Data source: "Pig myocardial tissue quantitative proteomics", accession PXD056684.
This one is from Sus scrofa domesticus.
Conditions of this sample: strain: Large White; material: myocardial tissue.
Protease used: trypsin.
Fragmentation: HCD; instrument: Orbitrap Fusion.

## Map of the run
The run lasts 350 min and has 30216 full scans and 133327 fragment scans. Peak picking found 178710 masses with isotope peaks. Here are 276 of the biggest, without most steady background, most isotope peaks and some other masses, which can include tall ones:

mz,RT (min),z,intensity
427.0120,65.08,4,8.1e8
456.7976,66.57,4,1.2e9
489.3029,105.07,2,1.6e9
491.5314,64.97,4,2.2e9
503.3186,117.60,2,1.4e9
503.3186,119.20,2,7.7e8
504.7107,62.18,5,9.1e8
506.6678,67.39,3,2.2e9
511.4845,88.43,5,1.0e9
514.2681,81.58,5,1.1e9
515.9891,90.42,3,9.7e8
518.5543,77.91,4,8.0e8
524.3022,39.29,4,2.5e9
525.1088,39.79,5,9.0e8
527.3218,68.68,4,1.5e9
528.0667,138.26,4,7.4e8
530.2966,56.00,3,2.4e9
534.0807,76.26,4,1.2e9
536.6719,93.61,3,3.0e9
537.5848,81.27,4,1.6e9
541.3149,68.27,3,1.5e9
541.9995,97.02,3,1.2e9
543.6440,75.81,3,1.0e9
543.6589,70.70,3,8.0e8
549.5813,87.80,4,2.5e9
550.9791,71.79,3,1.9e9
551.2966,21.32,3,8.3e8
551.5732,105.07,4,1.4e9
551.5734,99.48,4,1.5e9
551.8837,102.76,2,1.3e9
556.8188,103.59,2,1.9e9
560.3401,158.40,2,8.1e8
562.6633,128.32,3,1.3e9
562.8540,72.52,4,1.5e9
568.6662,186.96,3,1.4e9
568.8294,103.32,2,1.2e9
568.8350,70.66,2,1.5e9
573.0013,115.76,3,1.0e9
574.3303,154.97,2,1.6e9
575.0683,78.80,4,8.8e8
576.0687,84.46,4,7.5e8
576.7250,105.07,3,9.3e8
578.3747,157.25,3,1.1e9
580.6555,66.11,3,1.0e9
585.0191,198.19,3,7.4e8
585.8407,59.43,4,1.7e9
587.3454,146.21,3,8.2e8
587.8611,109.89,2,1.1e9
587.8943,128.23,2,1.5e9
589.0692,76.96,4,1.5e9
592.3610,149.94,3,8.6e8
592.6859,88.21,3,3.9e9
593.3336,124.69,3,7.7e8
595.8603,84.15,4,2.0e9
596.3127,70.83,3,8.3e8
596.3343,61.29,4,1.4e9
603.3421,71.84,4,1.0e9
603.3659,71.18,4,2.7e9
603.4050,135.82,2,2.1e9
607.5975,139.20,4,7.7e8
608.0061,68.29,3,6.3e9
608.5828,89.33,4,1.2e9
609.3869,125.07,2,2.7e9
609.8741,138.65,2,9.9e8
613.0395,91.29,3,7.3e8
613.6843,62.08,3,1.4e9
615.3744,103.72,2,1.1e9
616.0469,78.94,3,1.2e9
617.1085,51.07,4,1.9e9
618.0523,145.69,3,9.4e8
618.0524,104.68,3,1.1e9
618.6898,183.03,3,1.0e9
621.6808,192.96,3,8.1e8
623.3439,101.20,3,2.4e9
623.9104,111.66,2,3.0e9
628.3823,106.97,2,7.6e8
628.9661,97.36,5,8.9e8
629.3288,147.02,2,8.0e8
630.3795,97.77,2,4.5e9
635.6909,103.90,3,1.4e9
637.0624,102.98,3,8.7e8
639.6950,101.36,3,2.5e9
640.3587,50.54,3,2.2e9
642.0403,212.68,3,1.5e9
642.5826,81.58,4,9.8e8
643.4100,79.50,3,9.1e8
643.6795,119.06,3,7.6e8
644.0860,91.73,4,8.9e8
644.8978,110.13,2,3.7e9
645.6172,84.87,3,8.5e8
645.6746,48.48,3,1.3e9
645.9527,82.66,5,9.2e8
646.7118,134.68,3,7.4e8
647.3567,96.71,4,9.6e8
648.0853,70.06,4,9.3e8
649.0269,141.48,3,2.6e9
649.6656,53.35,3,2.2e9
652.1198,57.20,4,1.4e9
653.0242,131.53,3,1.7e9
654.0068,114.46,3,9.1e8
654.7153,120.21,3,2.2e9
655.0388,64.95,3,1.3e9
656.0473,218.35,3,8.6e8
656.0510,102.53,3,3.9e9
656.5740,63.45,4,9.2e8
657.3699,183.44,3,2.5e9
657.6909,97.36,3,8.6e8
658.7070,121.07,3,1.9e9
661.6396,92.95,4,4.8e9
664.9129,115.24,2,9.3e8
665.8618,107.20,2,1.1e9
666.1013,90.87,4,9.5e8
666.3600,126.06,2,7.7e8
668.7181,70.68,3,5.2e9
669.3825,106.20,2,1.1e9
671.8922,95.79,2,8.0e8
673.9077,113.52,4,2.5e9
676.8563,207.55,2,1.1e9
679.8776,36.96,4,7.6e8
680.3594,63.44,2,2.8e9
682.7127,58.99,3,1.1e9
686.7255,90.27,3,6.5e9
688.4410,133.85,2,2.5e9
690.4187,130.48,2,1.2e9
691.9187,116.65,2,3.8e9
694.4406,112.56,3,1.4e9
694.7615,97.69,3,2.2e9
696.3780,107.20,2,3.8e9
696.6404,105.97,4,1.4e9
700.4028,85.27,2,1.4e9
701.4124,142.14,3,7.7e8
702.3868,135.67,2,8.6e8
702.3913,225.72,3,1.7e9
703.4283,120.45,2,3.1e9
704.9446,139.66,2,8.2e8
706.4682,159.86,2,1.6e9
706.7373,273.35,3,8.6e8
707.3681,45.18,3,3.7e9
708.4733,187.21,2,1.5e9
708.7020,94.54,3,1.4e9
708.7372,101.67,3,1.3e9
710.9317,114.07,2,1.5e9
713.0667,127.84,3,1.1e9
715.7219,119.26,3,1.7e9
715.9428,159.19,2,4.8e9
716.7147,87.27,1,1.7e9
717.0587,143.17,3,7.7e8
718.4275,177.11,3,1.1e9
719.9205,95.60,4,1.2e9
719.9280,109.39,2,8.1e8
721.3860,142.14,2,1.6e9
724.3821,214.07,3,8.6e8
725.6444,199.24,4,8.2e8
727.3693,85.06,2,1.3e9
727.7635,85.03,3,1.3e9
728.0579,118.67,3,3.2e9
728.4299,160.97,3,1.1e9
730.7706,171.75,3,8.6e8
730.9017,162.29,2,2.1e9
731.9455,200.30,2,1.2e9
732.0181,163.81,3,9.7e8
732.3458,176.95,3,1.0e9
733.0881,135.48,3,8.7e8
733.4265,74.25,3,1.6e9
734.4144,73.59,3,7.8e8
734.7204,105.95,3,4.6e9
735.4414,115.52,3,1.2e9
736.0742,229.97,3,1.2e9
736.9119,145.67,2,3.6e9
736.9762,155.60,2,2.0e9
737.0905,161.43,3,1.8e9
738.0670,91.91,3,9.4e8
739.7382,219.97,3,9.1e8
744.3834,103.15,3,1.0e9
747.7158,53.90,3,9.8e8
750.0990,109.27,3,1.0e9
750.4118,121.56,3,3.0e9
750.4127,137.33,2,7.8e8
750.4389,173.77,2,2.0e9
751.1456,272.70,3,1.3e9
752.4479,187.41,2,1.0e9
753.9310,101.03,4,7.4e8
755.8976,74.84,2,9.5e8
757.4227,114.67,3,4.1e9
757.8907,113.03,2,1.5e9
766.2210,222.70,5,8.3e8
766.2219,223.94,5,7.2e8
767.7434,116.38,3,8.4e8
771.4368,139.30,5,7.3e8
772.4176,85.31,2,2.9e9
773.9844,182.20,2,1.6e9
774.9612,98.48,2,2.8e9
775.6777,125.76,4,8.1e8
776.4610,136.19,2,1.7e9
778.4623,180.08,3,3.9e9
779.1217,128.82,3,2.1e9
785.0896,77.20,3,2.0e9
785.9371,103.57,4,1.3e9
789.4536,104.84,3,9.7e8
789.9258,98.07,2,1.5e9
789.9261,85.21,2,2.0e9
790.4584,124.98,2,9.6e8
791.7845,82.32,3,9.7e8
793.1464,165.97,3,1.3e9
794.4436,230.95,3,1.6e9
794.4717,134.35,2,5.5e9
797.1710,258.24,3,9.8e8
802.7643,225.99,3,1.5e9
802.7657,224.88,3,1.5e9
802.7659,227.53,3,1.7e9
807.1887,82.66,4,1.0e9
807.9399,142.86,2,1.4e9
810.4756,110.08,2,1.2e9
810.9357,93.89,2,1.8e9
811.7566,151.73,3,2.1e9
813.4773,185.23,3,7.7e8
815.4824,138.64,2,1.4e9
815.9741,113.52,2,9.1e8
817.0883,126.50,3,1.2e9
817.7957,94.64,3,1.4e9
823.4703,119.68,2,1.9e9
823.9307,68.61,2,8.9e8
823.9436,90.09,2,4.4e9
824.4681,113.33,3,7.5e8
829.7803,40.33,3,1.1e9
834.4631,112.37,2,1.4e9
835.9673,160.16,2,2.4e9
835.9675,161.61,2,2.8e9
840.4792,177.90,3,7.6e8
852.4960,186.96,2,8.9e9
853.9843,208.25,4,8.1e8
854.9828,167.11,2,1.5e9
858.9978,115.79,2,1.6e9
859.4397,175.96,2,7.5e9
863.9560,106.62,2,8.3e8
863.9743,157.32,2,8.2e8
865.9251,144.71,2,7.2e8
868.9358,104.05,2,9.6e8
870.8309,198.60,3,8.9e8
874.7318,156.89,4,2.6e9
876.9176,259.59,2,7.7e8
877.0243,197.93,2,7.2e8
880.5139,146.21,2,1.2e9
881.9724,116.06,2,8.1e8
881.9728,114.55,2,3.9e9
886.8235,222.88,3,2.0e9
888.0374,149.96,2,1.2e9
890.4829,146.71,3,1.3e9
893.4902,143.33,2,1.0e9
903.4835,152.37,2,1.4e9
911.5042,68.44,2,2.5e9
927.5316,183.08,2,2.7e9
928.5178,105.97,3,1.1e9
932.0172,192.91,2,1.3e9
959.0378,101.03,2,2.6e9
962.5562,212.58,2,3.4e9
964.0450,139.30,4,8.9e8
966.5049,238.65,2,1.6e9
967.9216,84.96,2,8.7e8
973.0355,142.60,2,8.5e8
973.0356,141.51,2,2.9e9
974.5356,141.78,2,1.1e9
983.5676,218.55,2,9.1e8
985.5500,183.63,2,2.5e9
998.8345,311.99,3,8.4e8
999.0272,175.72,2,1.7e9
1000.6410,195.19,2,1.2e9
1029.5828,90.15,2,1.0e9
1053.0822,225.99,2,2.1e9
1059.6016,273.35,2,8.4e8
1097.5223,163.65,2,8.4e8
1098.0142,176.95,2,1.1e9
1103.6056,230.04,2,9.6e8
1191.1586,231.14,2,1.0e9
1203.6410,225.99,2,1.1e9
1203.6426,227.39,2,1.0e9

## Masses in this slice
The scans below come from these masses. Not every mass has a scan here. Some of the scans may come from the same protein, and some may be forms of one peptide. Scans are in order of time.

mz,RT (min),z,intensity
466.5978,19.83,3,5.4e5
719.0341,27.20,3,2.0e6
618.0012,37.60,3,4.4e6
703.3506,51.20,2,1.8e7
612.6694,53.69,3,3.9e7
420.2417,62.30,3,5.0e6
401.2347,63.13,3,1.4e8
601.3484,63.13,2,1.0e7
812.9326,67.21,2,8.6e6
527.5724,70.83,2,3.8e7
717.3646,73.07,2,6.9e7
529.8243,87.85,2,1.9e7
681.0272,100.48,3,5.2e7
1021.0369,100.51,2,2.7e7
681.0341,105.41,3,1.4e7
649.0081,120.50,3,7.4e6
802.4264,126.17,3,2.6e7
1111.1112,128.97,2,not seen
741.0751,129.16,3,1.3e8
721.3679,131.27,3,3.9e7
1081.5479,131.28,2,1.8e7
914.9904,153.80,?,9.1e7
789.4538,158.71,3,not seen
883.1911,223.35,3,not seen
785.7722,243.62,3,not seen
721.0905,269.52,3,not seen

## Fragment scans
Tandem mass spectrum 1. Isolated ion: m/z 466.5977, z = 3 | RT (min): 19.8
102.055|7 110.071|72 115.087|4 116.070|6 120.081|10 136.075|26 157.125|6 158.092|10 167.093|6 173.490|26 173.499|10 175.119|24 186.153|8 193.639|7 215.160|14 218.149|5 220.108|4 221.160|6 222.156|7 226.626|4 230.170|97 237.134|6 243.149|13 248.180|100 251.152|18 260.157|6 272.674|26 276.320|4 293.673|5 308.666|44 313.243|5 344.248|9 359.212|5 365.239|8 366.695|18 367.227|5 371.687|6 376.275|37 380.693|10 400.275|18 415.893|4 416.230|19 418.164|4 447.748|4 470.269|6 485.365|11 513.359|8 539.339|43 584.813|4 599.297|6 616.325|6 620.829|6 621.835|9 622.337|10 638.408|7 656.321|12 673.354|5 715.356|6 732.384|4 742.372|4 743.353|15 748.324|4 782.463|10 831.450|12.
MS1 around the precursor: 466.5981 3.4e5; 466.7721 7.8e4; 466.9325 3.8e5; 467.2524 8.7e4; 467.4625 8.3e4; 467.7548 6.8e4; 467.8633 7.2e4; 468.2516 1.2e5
Peptide: (+229.16)-RDDGSVYK(+229.16), probability 0.99
Source protein: Protein-glutamine gamma-glutamyltransferase 2 (TGM2, A0A0B8RZZ6)
Fragment assignments:
136.075 immonium Y
193.639 b1^2
230.170 cleaved tag
251.152 b2^2
308.666 b3^2
371.687 b5-18^2
376.275 y1
380.693 b5^2
539.339 y2
599.297 b3-17
616.325 b3
638.408 y3
656.321 b4-17
742.372 b5-18
743.353 b5-17
782.463 y5

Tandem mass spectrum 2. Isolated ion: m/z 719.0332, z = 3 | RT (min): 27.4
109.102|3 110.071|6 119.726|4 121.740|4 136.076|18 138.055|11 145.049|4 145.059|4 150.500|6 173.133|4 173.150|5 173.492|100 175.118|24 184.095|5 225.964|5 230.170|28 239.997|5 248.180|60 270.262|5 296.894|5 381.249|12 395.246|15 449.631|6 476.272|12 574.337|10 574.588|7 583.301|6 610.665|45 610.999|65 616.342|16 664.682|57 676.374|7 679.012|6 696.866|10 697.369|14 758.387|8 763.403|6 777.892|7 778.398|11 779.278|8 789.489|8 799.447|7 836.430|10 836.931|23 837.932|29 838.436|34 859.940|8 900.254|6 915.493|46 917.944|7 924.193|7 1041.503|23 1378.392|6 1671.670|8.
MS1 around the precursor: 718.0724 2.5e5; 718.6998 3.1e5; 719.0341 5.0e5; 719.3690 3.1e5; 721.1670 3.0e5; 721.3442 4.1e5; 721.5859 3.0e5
Peptide: unidentified

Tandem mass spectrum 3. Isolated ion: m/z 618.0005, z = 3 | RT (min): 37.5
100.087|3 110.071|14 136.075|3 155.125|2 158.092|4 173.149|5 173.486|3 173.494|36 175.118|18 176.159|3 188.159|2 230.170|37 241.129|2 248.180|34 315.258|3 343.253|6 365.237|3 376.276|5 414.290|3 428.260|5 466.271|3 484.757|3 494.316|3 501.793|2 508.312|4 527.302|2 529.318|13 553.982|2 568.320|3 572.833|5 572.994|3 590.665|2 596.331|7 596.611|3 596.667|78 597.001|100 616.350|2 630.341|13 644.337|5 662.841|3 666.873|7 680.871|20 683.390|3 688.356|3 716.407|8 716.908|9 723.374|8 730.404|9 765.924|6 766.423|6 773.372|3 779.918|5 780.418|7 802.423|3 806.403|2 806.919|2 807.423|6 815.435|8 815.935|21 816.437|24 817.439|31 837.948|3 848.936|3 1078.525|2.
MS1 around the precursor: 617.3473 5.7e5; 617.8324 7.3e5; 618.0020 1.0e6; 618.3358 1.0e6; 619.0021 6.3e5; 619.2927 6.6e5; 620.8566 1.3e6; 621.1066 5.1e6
Peptide: (+229.16)-LADK(+229.16)EESEVAM(+15.99)R, probability 0.90
Source protein: Protein-glutamine gamma-glutamyltransferase 2 (TGM2, A0A0B8RZZ6)
Fragment assignments:
158.092 y1-17
175.118 y1
230.170 cleaved tag
315.258 a1
343.253 b1
414.290 b2
428.260 y4-64
508.312 b5^2
529.318 b3
572.833 b6^2
596.667 precursor-64^3
597.001 precursor-64^3 M+1
616.350 b7^2
644.337 y6-64
680.871 b8^2
730.404 b9^2
765.924 b10^2
766.423 b10^2 M+1
773.372 y7-64

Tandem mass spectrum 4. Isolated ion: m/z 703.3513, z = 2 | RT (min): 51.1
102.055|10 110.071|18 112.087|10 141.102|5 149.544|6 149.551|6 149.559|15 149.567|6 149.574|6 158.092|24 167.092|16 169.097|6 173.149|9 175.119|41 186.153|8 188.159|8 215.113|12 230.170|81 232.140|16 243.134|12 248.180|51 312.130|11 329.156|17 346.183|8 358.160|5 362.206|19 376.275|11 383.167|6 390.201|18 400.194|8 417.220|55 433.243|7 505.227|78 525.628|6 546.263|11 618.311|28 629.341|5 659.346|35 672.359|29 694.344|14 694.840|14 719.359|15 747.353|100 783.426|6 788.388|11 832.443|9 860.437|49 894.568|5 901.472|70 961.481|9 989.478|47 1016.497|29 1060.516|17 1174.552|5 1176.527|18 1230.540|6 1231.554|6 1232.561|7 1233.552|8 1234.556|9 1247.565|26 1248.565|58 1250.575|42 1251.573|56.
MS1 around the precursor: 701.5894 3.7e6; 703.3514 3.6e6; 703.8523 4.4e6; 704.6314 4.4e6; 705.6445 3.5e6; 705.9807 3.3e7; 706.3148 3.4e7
Peptide: (+229.16)-C(+57.02)DLELEANGR, probability 0.99
Source protein: Protein-glutamine gamma-glutamyltransferase 2 (TGM2, A0A0B8RZZ6)
Fragment assignments:
102.055 immonium E
112.087 immonium R-17
158.092 y1-17
175.119 y1
215.113 y2-17
230.170 cleaved tag
232.140 y2
243.134 int. LE
329.156 y3-17
346.183 y3
358.160 int. DLE
362.206 a1
390.201 b1
400.194 y4-17
417.220 y4
505.227 b2
546.263 y5
618.311 b3
659.346 y6
694.344 precursor-18^2
694.840 precursor-17^2
719.359 a4
747.353 b4
788.388 y7
832.443 a5
860.437 b5
901.472 y8
961.481 a6
989.478 b6
1016.497 y9
1060.516 b7
1174.552 b8

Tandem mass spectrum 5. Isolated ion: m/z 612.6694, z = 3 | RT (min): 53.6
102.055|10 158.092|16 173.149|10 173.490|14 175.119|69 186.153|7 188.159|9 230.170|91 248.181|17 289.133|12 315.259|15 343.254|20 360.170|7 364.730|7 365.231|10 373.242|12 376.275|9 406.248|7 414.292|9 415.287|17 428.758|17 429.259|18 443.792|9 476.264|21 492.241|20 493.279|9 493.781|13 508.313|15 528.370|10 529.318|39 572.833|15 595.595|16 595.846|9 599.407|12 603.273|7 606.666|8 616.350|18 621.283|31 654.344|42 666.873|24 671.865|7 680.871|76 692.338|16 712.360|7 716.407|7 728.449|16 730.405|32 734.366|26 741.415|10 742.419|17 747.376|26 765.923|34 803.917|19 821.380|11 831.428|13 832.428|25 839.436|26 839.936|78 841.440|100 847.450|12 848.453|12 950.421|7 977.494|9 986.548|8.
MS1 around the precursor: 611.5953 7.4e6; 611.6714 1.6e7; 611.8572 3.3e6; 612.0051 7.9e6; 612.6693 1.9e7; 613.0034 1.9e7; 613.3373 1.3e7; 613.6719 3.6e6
Compared with scan 3, the neutral mass is about 15.99 Da lighter. The peaks in common include scan 3's b3, b5^2, b6^2, b7^2, b8^2, b9^2, b10^2 and y1.
Peptide: (+229.16)-LADK(+229.16)EESEVAMR, probability 0.99
Source protein: Protein-glutamine gamma-glutamyltransferase 2 (TGM2, A0A0B8RZZ6)
Fragment assignments:
102.055 immonium E
158.092 y1-17
175.119 y1
230.170 cleaved tag
289.133 y2-17
315.259 a1
343.254 b1
360.170 y3-17
414.292 b2
443.792 b4^2
476.264 y4
508.313 b5^2
529.318 b3
572.833 b6^2
606.666 precursor-18^3
616.350 b7^2
654.344 y9^2
671.865 b8-18^2
680.871 b8^2
692.338 y6
730.405 b9^2
747.376 y11^2
765.923 b10^2
821.380 y7
950.421 y8

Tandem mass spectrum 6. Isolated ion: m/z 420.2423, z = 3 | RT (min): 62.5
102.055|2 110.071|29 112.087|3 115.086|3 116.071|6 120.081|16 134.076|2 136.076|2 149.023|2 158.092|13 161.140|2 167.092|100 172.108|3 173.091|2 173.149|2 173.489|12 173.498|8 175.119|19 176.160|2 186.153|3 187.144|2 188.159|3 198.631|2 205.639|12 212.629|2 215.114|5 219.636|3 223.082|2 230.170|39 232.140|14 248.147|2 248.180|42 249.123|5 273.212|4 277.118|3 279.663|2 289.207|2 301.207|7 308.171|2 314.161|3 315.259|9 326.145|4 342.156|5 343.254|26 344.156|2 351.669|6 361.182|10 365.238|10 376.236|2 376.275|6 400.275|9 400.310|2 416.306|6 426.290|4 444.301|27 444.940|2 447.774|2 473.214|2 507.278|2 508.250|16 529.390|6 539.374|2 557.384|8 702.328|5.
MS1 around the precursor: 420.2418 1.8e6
Peptide: (+229.16)-LTLH(+57.02)FEGR, probability 0.90
Source protein: Protein-glutamine gamma-glutamyltransferase 2 (TGM2, A0A0B8RZZ6)
Fragment assignments:
102.055 immonium E
110.071 immonium H
112.087 immonium R-17
120.081 immonium F
158.092 y1-17
175.119 y1
215.114 y2-17
230.170 cleaved tag
232.140 y2
249.123 int. FE-28
277.118 int. FE
308.171 int. LH(+57.02)
314.161 int. H(+57.02)F-28
315.259 a1
342.156 int. H(+57.02)F
343.254 b1
344.156 y3-17
351.669 y5^2
361.182 y3
376.236 b4^2
416.306 a2
426.290 b2-18
444.301 b2
508.250 y4
529.390 a3
539.374 b3-18
557.384 b3
702.328 y5

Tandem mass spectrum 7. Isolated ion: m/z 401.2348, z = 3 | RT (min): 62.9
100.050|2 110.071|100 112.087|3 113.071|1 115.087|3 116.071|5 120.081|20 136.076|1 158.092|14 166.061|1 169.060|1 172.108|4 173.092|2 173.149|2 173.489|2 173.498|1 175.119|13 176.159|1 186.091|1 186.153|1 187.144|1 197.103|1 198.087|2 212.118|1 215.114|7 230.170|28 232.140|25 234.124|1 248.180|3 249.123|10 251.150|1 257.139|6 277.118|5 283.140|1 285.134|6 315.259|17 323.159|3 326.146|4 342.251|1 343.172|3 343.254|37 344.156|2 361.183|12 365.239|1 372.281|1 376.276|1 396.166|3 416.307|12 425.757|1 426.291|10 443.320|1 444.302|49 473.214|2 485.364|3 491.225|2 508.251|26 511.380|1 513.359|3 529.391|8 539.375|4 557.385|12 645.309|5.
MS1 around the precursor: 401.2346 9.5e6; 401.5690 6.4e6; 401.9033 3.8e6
Compared with scan 6, the neutral mass is about 57.02 Da lighter. Recurring here: that scan's b1, b2, b3, y1, y2, y3 and y4. Shifted by that mass, divided by the ion's charge: that scan's y5 to 645.309, y5^2 to 323.159.
Peptide: (+229.16)-LTLHFEGR, probability 0.99
Source protein: Protein-glutamine gamma-glutamyltransferase 2 (TGM2, A0A0B8RZZ6)
Fragment assignments:
110.071 immonium H
112.087 immonium R-17
120.081 immonium F
158.092 y1-17
175.119 y1
215.114 y2-17
230.170 cleaved tag
232.140 y2
249.123 int. FE-28
251.150 int. LH
257.139 int. HF-28
277.118 int. FE
285.134 int. HF
315.259 a1
323.159 y5^2
343.172 y3-18
343.254 b1
344.156 y3-17
361.183 y3
416.307 a2
426.291 b2-18
444.302 b2
491.225 y4-17
508.251 y4
529.391 a3
539.375 b3-18
557.385 b3
645.309 y5

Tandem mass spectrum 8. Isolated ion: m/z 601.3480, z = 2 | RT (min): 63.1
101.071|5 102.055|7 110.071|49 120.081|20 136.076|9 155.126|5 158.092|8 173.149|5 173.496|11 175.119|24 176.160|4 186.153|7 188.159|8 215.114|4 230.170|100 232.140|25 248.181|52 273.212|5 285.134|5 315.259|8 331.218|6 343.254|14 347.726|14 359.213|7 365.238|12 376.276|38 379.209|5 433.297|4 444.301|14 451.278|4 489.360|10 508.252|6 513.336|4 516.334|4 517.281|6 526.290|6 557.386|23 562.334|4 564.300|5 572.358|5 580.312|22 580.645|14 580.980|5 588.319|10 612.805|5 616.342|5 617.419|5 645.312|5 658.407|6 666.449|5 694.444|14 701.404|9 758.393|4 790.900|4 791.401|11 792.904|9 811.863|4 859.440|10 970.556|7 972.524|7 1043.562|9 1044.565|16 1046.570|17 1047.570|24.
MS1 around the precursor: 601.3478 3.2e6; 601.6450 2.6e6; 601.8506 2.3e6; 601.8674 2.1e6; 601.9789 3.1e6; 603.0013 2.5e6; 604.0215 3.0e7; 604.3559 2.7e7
The same neutral mass as scan 7, in a different charge state and at about the same time. Shared peaks include that scan's b1, b2, b3, y1, y2, y4 and y5.
Peptide: (+229.16)-LTLHFEGR, probability 0.99
Source protein: Protein-glutamine gamma-glutamyltransferase 2 (TGM2, A0A0B8RZZ6)
Fragment assignments:
102.055 immonium E
110.071 immonium H
120.081 immonium F
158.092 y1-17
175.119 y1
215.114 y2-17
230.170 cleaved tag
232.140 y2
315.259 a1
343.254 b1
347.726 b4^2
444.301 b2
508.252 y4
557.386 b3
645.312 y5
666.449 a4
694.444 b4
758.393 y6
859.440 y7
970.556 b6

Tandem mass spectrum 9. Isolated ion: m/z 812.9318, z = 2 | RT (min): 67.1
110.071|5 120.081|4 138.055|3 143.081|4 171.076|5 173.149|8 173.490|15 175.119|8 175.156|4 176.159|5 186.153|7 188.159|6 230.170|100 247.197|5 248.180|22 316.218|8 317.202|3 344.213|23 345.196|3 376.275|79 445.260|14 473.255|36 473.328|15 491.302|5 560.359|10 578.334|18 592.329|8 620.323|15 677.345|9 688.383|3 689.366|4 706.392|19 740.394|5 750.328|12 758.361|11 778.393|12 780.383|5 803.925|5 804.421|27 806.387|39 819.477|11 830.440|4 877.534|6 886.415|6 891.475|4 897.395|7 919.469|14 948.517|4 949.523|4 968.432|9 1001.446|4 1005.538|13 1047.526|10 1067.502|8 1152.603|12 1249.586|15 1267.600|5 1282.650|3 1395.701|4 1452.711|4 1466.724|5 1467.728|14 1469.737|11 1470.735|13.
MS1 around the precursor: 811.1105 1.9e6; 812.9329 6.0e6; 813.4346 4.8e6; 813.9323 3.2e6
Peptide: (+229.16)-NEFGEIQSDK(+229.16), probability 0.99
Source protein: Protein-glutamine gamma-glutamyltransferase 2 (TGM2, A0A0B8RZZ6)
Fragment assignments:
120.081 immonium F
230.170 cleaved tag
316.218 a1
344.213 b1
376.275 y1
445.260 a2
473.255 b2
491.302 y2
578.334 y3
592.329 a3
620.323 b3
677.345 b4
688.383 y4-18
689.366 y4-17
706.392 y4
778.393 a5
803.925 precursor-18^2
804.421 precursor-17^2
806.387 b5
819.477 y5
891.475 a6
919.469 b6
948.517 y6
949.523 y6 M+1
1005.538 y7
1047.526 b7
1152.603 y8
1249.586 b9

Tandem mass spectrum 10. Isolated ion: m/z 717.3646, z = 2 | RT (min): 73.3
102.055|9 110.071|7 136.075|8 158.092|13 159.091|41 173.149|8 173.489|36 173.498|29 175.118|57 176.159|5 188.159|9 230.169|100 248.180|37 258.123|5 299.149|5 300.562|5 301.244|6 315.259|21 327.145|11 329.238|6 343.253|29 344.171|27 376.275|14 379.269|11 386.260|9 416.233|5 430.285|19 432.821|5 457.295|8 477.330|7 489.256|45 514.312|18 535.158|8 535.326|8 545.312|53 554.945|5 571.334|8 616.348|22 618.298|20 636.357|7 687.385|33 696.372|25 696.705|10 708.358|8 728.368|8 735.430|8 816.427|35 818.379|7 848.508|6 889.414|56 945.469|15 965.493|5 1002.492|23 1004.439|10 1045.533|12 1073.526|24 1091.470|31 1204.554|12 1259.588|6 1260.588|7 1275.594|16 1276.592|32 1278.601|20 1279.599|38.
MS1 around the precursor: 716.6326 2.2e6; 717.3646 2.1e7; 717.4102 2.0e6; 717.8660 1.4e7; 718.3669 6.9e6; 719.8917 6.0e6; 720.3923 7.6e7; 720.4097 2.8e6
Peptide: (+229.16)-LSDAAEEGAWR, probability 0.99
Source protein: Protein-glutamine gamma-glutamyltransferase 2 (TGM2, A0A0B8RZZ6)
Fragment assignments:
102.055 immonium E
158.092 y1-17
159.091 immonium W
175.118 y1
230.169 cleaved tag
258.123 int. AW
315.259 a1
343.253 b1
344.171 y2-17
430.285 b2
489.256 y4
545.312 b3
616.348 b4
618.298 y5
687.385 b5
708.358 precursor-18^2
816.427 b6
818.379 y7
889.414 y8
945.469 b7
1002.492 b8
1004.439 y9
1045.533 a9
1073.526 b9
1091.470 y10

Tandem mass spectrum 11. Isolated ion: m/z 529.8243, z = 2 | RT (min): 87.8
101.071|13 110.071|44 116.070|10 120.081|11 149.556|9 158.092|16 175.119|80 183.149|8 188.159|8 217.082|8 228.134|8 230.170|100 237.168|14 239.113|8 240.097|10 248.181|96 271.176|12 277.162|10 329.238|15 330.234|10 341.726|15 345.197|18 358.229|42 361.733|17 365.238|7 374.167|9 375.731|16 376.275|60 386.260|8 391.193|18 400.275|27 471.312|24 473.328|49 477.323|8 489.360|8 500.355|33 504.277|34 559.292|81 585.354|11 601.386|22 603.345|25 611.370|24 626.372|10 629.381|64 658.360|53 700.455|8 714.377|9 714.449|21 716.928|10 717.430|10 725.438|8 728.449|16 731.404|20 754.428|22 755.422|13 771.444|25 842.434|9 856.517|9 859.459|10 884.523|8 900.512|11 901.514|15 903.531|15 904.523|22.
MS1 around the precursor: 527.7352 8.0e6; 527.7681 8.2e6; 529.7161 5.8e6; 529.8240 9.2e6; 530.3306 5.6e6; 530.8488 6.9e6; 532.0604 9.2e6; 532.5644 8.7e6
Peptide: (+229.16)-DVDVILR, probability 0.95
Source protein: Palmitoyl-protein thioesterase ABHD10, mitochondrial (A0A8D1CBL3)
Fragment assignments:
158.092 y1-17
175.119 y1
230.170 cleaved tag
271.176 y2-17
345.197 b1
500.355 y4
559.292 b3
658.360 b4
714.449 y6
771.444 b5
884.523 b6
Likely interfering peptide: (+229.16)-QLGTVQQVISER [z=3] - y3 391.193, b2 471.312, y4 504.277, y5 603.345, b4 629.381, b5 728.449, y6 731.404, y7 859.459

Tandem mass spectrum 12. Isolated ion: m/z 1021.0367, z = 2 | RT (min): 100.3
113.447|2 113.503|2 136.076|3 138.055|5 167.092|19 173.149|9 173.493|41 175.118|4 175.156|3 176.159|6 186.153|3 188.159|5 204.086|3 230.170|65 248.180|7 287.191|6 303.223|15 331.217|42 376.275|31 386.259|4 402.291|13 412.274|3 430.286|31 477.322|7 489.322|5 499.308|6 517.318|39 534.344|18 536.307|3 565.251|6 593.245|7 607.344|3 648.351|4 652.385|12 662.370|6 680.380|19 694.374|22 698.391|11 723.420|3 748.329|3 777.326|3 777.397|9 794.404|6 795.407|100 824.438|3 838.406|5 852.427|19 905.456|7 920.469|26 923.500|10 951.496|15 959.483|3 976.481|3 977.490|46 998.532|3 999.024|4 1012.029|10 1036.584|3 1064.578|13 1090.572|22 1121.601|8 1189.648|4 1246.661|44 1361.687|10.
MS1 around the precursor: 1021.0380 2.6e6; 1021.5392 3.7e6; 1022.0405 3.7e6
Peptide: (+229.16)-TVSYN(+0.98)GVLGPEC(+57.02)GTK(+229.16), probability 0.99
Source protein: Protein-glutamine gamma-glutamyltransferase 2 (TGM2, A0A0B8RZZ6)
Fragment assignments:
136.076 immonium Y
230.170 cleaved tag
303.223 a1
331.217 b1
376.275 y1
402.291 a2
412.274 b2-18
430.286 b2
477.322 y2
489.322 a3
499.308 b3-18
517.318 b3
534.344 y3
652.385 a4
662.370 b4-18
680.380 b4
694.374 y4
777.397 b5-18
795.407 b5
824.438 a6
852.427 b6
920.469 y6
923.500 a7
951.496 b7
959.483 y7-18
977.490 y7
1012.029 precursor-18^2
1036.584 a8
1064.578 b8
1090.572 y8
1121.601 b9
1189.648 y9
1246.661 y10
1361.687 y11

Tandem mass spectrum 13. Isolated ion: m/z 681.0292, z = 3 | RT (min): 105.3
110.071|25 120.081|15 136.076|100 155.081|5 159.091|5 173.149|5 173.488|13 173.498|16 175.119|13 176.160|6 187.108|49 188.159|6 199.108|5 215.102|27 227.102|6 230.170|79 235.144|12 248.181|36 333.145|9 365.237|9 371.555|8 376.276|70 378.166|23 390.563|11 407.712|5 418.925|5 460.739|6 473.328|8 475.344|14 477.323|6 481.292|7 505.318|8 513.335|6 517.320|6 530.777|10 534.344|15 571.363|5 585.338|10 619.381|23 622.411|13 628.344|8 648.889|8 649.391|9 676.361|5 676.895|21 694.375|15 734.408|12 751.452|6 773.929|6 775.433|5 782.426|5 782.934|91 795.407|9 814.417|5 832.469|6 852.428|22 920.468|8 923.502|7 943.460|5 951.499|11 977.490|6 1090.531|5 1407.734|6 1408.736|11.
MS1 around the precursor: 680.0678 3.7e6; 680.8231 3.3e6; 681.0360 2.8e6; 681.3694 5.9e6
The same neutral mass as scan 12, at another charge, but 5 min later. Recurring here: scan 12's b6, b7, y1, y2, y3, y4, y6 and y7.
Peptide: (+229.16)-TVSYN(+0.98)GVLGPEC(+57.02)GTK(+229.16), probability 0.98
Source protein: Protein-glutamine gamma-glutamyltransferase 2 (TGM2, A0A0B8RZZ6)
Fragment assignments:
136.076 immonium Y
230.170 cleaved tag
376.276 y1
460.739 y6^2
477.323 y2
517.320 b3
534.344 y3
676.361 y4-18
694.375 y4
795.407 b5
852.428 b6
920.468 y6
923.502 a7
951.499 b7
977.490 y7

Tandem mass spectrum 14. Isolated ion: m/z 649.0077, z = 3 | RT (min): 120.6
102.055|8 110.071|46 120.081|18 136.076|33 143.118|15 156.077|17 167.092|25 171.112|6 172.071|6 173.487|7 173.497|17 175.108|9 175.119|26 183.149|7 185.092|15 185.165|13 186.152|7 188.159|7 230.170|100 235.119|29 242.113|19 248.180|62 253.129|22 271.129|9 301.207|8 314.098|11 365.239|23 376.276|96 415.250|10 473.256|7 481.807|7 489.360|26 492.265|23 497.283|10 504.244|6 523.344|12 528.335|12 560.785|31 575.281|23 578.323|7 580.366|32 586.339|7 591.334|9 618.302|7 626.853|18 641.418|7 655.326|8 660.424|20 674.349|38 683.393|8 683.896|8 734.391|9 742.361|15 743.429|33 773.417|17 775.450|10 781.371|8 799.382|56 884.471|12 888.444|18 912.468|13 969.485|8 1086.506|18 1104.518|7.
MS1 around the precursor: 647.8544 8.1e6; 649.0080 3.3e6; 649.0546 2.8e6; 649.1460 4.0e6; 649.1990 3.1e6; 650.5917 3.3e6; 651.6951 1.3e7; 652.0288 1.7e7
Peptide: (+229.16)-FDYSGIGNSDGNLK(+229.16), probability 0.99
Source protein: Palmitoyl-protein thioesterase ABHD10, mitochondrial (A0A8D1CBL3)
Fragment assignments:
120.081 immonium F
136.076 immonium Y
230.170 cleaved tag
376.276 y1
489.360 y2
492.265 b2
655.326 b3
660.424 y4
742.361 b4
775.450 y5
781.371 b5-18
799.382 b5
884.471 a6
912.468 b6
969.485 b7
Likely interfering peptide: (+229.16)-NC(+57.02)AVVDESVYGFK(+229.16) [z=3] - b2 504.244, y2 523.344, b3 575.281, y3 580.366, b4 674.349, y4 743.429, b5 773.417, b6 888.444, b8 1104.518

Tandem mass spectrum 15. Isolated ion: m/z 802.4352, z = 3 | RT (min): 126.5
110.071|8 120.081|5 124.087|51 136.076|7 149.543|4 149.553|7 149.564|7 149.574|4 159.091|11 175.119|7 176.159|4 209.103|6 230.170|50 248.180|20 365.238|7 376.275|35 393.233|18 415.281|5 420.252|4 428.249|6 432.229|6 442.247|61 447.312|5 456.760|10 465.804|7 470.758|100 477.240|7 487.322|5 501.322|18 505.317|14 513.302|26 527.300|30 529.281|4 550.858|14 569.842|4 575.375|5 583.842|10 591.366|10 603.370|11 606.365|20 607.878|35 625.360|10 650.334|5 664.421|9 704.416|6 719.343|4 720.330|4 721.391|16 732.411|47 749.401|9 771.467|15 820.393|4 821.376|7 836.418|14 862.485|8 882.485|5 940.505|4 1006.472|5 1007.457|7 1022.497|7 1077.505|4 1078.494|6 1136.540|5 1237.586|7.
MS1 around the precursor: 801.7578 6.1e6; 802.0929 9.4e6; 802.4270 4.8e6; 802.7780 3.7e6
Peptide: (+229.16)-QEYVLTQQGFVYQGSAK(+229.16) selected as M+1, probability 0.65; else anything else, probability 0.35
Source protein: Protein-glutamine gamma-glutamyltransferase 2 (TGM2, A0A0B8RZZ6), if the peptide is right
Fragment assignments:
120.081 immonium F
136.076 immonium Y
230.170 cleaved tag
376.275 y1
447.312 y2
591.366 y4
650.334 b3
721.391 y11^2
749.401 b4
862.485 b5
882.485 y6

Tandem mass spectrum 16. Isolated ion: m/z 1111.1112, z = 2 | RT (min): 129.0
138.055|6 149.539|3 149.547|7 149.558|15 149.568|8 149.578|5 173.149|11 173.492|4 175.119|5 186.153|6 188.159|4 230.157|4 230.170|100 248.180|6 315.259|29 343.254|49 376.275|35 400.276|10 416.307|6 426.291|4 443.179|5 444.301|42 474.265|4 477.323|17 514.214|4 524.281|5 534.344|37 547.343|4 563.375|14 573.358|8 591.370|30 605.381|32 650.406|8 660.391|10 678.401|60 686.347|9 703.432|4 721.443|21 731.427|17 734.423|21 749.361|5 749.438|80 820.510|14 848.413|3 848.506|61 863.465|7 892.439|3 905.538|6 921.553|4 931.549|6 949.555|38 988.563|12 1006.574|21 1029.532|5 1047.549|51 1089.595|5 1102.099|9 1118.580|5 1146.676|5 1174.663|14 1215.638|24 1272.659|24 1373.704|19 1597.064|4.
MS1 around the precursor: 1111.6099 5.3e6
Peptide: (+229.16)-LTFSAVTGPAPSEEAGTK(+229.16), probability 0.99
Source protein: Protein-glutamine gamma-glutamyltransferase 2 (TGM2, A0A0B8RZZ6)
Fragment assignments:
230.170 cleaved tag
315.259 a1
343.254 b1
376.275 y1
416.307 a2
426.291 b2-18
443.179 int. PSEE
444.301 b2
477.323 y2
514.214 int. PSEEA
534.344 y3
563.375 a3
573.358 b3-18
591.370 b3
605.381 y4
650.406 a4
660.391 b4-18
678.401 b4
721.443 a5
731.427 b5-18
734.423 y5
749.438 b5
820.510 a6
848.506 b6
863.465 y6
921.553 a7
931.549 b7-18
949.555 b7
988.563 b8-18
1006.574 b8
1029.532 y8-18
1047.549 y8
1102.099 precursor-18^2
1118.580 y9
1146.676 a10
1174.663 b10
1215.638 y10
1272.659 y11
1373.704 y12

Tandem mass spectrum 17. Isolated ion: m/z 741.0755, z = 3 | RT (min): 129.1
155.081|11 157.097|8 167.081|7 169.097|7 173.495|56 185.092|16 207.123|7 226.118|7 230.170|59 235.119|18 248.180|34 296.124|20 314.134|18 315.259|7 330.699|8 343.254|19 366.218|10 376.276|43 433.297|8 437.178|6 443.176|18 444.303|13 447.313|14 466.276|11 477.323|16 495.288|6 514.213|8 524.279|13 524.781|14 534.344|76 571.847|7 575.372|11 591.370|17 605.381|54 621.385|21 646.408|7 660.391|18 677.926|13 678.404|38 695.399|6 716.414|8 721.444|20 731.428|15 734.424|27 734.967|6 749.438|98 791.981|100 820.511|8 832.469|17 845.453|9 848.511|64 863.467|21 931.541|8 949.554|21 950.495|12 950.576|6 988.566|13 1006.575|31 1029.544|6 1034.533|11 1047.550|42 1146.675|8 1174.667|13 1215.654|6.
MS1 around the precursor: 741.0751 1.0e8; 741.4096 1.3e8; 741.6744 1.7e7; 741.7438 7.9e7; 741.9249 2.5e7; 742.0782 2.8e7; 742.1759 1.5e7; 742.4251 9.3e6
Same neutral mass as scan 16, at another charge and at about the same time. Recurring here: scan 16's b10, y1, y2, y3, y4, y5, y6 and y8.
Peptide: (+229.16)-LTFSAVTGPAPSEEAGTK(+229.16), probability 0.99
Source protein: Protein-glutamine gamma-glutamyltransferase 2 (TGM2, A0A0B8RZZ6)
Fragment assignments:
155.081 int. GP
157.097 int. PS-28
167.081 int. PS-18
169.097 int. PA
185.092 int. PS
226.118 int. GPA
230.170 cleaved tag
296.124 int. PSE-18
314.134 int. PSE
315.259 a1
343.254 b1
376.276 y1
443.176 int. PSEE
444.303 b2
477.323 y2
514.213 int. PSEEA
524.279 y8^2
524.781 y8^2 M+1
534.344 y3
591.370 b3
605.381 y4
660.391 b4-18
678.404 b4
716.414 y5-18
721.444 a5
731.428 b5-18
734.424 y5
749.438 b5
820.511 a6
845.453 y6-18
848.511 b6
863.467 y6
931.541 b7-18
949.554 b7
950.495 y7
988.566 b8-18
1006.575 b8
1029.544 y8-18
1047.550 y8
1146.675 a10
1174.667 b10

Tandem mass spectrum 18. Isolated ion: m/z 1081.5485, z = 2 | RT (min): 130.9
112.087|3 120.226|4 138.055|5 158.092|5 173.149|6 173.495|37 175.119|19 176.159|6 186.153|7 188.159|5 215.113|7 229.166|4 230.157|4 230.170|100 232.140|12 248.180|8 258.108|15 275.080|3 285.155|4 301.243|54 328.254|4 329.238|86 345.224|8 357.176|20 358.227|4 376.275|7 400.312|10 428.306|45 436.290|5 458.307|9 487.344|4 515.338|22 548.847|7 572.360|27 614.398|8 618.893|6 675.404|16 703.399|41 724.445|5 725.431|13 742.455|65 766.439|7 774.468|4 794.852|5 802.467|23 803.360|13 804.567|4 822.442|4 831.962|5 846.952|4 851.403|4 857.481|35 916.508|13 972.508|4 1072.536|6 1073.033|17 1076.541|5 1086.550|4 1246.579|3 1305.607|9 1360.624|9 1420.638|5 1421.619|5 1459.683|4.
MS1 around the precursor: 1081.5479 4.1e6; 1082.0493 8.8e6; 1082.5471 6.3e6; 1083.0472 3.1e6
Peptide: (+229.16)-VVSGMVNC(+57.02)NDDQGVLLGR, probability 0.99
Source protein: Protein-glutamine gamma-glutamyltransferase 2 (TGM2, A0A0B8RZZ6)
Fragment assignments:
112.087 immonium R-17
158.092 y1-17
175.119 y1
215.113 y2-17
230.170 cleaved tag
232.140 y2
275.080 int. NC(+57.02)
285.155 int. QGV
301.243 a1
329.238 b1
345.224 y3
400.312 a2
428.306 b2
458.307 y4
487.344 a3
515.338 b3
572.360 b4
614.398 y6
675.404 a5
703.399 b5
725.431 y7-17
742.455 y7
774.468 a6
802.467 b6
857.481 y8
916.508 b7
972.508 y9
1072.536 precursor-18^2
1073.033 precursor-17^2
1076.541 b8
1086.550 y10
1246.579 y11
1305.607 b10
1360.624 y12
1420.638 b11
1459.683 y13

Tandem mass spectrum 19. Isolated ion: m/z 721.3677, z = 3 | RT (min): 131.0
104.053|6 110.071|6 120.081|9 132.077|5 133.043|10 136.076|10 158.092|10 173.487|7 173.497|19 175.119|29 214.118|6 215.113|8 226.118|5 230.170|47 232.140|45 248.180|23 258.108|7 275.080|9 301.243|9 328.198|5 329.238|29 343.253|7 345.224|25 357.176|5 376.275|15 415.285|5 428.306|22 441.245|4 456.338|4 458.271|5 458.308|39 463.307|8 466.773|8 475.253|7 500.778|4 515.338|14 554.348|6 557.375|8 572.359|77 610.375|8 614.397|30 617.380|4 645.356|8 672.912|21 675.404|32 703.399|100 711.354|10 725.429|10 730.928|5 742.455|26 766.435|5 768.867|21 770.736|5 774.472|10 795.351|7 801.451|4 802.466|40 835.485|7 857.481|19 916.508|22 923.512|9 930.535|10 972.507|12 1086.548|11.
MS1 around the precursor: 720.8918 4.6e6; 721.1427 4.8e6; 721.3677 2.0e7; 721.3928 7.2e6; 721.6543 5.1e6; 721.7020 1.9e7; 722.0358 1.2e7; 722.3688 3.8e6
The same neutral mass as scan 18, in a different charge state and at about the same time. Recurring here: scan 18's y2, y3, y4, y6, y7, y8, y9 and y10.
Peptide: (+229.16)-VVSGMVNC(+57.02)NDDQGVLLGR, probability 0.99
Source protein: Protein-glutamine gamma-glutamyltransferase 2 (TGM2, A0A0B8RZZ6)
Fragment assignments:
104.053 immonium M
133.043 immonium C(cam)
158.092 y1-17
175.119 y1
214.118 int. VN
215.113 y2-17
230.170 cleaved tag
232.140 y2
275.080 int. NC(+57.02)
301.243 a1
328.198 y3-17
329.238 b1
345.224 y3
428.306 b2
458.308 y4
515.338 b3
554.348 b4-18
557.375 y5
572.359 b4
614.397 y6
675.404 a5
703.399 b5
725.429 y7-17
742.455 y7
774.472 a6
802.466 b6
857.481 y8
916.508 b7
972.507 y9
1086.548 y10

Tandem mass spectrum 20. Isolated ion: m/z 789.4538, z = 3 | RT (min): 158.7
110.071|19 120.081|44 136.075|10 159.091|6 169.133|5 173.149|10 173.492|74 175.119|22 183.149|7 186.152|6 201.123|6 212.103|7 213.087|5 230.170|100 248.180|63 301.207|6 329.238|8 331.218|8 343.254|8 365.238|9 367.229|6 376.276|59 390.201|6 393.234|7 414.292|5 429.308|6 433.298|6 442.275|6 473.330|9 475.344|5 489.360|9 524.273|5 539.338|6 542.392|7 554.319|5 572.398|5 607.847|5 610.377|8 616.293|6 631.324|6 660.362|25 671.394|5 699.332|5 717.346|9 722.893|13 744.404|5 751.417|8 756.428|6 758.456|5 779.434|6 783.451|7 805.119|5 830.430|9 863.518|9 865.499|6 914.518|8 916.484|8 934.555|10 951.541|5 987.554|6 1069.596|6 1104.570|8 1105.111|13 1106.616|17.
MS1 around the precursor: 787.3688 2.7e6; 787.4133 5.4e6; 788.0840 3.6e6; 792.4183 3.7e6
Peptide: (+229.16)-TSVSFLSRPDLPNLAYK(+229.16), probability 0.99
Source protein: Palmitoyl-protein thioesterase ABHD10, mitochondrial (A0A8D1CBL3)
Fragment assignments:
120.081 immonium F
136.075 immonium Y
230.170 cleaved tag
331.218 b1
376.276 y1
539.338 y2
554.319 b8^2
610.377 y3
660.362 b10^2
751.417 b5
756.428 b12-18^2
783.451 precursor-18^3
914.518 b15^2
934.555 y6
951.541 b7

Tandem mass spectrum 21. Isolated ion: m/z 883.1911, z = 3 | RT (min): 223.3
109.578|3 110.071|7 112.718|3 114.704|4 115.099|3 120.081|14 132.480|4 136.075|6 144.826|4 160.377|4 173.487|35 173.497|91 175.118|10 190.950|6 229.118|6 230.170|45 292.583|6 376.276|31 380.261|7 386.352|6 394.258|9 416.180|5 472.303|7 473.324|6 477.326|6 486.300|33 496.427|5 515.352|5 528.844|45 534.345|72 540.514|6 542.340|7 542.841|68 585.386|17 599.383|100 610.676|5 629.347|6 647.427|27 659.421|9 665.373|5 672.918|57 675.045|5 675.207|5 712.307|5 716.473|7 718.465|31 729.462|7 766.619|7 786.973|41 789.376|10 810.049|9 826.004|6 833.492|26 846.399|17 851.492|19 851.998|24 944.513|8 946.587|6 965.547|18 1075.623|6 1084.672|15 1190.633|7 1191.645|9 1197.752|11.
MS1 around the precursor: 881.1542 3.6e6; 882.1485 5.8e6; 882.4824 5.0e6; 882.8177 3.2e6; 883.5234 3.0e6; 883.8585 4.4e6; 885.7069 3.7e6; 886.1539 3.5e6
Peptide: (+229.16)-EK(+229.16)APSIIFIDELDAIGTK(+229.16), probability 0.99
Source protein: 26S proteasome regulatory subunit 6A (PSMC3, A0A8D1K0X0)
Fragment assignments:
120.081 immonium F
229.118 int. ID
230.170 cleaved tag
376.276 y1
394.258 b3^2
477.326 y2
486.300 b5^2
534.345 y3
542.841 b6^2
599.383 b7^2
647.427 y4
672.918 b8^2
716.473 b2
718.465 y5
729.462 b9^2
786.973 b10^2
833.492 y6
851.492 b11^2
851.998 b11^2 M+1
946.587 y7
965.547 b13^2
1075.623 y8
1084.672 b6
1190.633 y9
1191.645 y9 M+1
1197.752 b7

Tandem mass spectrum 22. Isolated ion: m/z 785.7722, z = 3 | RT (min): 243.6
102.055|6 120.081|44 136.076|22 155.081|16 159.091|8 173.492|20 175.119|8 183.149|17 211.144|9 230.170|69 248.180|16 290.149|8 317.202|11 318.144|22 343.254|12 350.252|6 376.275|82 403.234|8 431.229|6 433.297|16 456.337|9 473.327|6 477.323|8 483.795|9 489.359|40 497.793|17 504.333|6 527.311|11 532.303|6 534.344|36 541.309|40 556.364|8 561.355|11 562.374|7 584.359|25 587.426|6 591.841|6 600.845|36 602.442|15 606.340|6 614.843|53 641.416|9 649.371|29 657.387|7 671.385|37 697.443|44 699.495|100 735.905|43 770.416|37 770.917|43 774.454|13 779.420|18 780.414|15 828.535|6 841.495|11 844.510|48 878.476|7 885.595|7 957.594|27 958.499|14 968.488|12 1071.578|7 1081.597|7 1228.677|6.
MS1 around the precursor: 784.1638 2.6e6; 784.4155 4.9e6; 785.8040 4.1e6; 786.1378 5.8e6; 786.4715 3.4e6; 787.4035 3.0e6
Peptide: (+229.16)-SPGIIFIPGYISTMN(+0.98)GTK(+229.16), probability 0.99
Source protein: Palmitoyl-protein thioesterase ABHD10, mitochondrial (A0A8D1CBL3)
Fragment assignments:
120.081 immonium F
136.076 immonium Y
230.170 cleaved tag
317.202 b1
318.144 int. PGY
376.275 y1
431.229 int. IPGY
477.323 y2
534.344 y3
556.364 a4
584.359 b4
649.371 y4
697.443 b5
780.414 y5
844.510 b6
957.594 b7
968.488 y7

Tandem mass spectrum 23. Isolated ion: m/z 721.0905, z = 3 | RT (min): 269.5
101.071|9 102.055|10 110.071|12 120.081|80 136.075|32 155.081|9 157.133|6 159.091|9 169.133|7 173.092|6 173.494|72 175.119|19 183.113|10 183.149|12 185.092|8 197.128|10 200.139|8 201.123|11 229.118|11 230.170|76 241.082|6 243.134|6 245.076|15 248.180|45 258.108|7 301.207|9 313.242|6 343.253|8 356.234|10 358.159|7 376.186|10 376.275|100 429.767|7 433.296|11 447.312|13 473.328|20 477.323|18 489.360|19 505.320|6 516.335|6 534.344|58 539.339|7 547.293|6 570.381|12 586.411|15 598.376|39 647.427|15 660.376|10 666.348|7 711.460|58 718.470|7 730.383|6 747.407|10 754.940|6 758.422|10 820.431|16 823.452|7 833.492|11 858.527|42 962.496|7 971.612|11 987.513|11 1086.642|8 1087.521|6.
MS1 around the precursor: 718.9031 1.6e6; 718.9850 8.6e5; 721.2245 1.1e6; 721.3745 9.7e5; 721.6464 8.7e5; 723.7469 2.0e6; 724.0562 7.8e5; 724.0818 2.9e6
Against scan 21, the neutral mass is about 486.30 Da lighter. Recurring here: scan 21's y1, y2, y3, y4, y5 and y6. Moved by the same mass: scan 21's b6 to 598.376 (b4 here), b7 to 711.460 (b5 here).
Peptide: (+229.16)-APSIIFIDELDAIGTK(+229.16), probability 0.99
Source protein: 26S proteasome regulatory subunit 6A (PSMC3, A0A8D1K0X0)
Fragment assignments:
102.055 immonium E
120.081 immonium F
183.113 int. SI-18
185.092 int. PS
201.123 int. SI
229.118 int. ID
230.170 cleaved tag
243.134 int. EL
245.076 int. DE
301.207 b1
358.159 int. IDE
376.186 int. FID
376.275 y1
477.323 y2
516.335 y3-18
534.344 y3
570.381 a4
598.376 b4
647.427 y4
711.460 b5
718.470 y5
833.492 y6
858.527 b6
971.612 b7
1086.642 b8

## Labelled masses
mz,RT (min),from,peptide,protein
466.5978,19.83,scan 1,(+229.16)-RDDGSVYK(+229.16),TGM2
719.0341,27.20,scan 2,unknown,-
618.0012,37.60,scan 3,(+229.16)-LADK(+229.16)EESEVAM(+15.99)R,TGM2
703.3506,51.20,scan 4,(+229.16)-C(+57.02)DLELEANGR,TGM2
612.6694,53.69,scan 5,(+229.16)-LADK(+229.16)EESEVAMR,TGM2
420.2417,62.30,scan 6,(+229.16)-LTLH(+57.02)FEGR,TGM2
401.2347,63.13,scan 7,(+229.16)-LTLHFEGR,TGM2
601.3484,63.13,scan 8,(+229.16)-LTLHFEGR,TGM2
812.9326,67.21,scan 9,(+229.16)-NEFGEIQSDK(+229.16),TGM2
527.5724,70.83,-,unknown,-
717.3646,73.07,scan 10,(+229.16)-LSDAAEEGAWR,TGM2
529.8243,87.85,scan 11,(+229.16)-DVDVILR,"Palmitoyl-protein thioesterase ABHD10, mitochondrial (A0A8D1CBL3)"
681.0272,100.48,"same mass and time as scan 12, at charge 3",(+229.16)-TVSYN(+0.98)GVLGPEC(+57.02)GTK(+229.16),TGM2
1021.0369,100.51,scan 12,(+229.16)-TVSYN(+0.98)GVLGPEC(+57.02)GTK(+229.16),TGM2
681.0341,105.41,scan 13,(+229.16)-TVSYN(+0.98)GVLGPEC(+57.02)GTK(+229.16),TGM2
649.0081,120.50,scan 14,(+229.16)-FDYSGIGNSDGNLK(+229.16),"Palmitoyl-protein thioesterase ABHD10, mitochondrial (A0A8D1CBL3)"
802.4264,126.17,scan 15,(+229.16)-QEYVLTQQGFVYQGSAK(+229.16) selected as M+1 (uncertain),"TGM2, if the peptide is right"
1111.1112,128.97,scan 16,(+229.16)-LTFSAVTGPAPSEEAGTK(+229.16),TGM2
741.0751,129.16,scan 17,(+229.16)-LTFSAVTGPAPSEEAGTK(+229.16),TGM2
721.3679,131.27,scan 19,(+229.16)-VVSGMVNC(+57.02)NDDQGVLLGR,TGM2
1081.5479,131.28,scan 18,(+229.16)-VVSGMVNC(+57.02)NDDQGVLLGR,TGM2
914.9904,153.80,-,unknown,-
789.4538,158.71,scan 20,(+229.16)-TSVSFLSRPDLPNLAYK(+229.16),"Palmitoyl-protein thioesterase ABHD10, mitochondrial (A0A8D1CBL3)"
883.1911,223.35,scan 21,(+229.16)-EK(+229.16)APSIIFIDELDAIGTK(+229.16),PSMC3
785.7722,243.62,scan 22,(+229.16)-SPGIIFIPGYISTMN(+0.98)GTK(+229.16),"Palmitoyl-protein thioesterase ABHD10, mitochondrial (A0A8D1CBL3)"
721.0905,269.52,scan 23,(+229.16)-APSIIFIDELDAIGTK(+229.16),PSMC3

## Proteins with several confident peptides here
- Scans 1, 3, 4, 5, 6, 7, 8, 9, 10, 12, 13, 16, 17, 18 and 19: 9 peptides of Protein-glutamine gamma-glutamyltransferase 2 (TGM2, A0A0B8RZZ6). These scans cover residues 10-19, 41-48, 57-74, 79-89, 223-240, 318-327, 407-414, 465-476 and 513-527 of its 687 residues. Scan 15 may belong here too.
- Scans 11, 14, 20 and 22: 4 peptides of Palmitoyl-protein thioesterase ABHD10, mitochondrial (A0A8D1CBL3). These scans cover residues 57-73, 79-96, 114-127 and 272-278 of its 310 residues.
- Scans 21 and 23: 2 peptides of 26S proteasome regulatory subunit 6A (PSMC3, A0A8D1K0X0). These scans cover residues 467-484 of its 629 residues.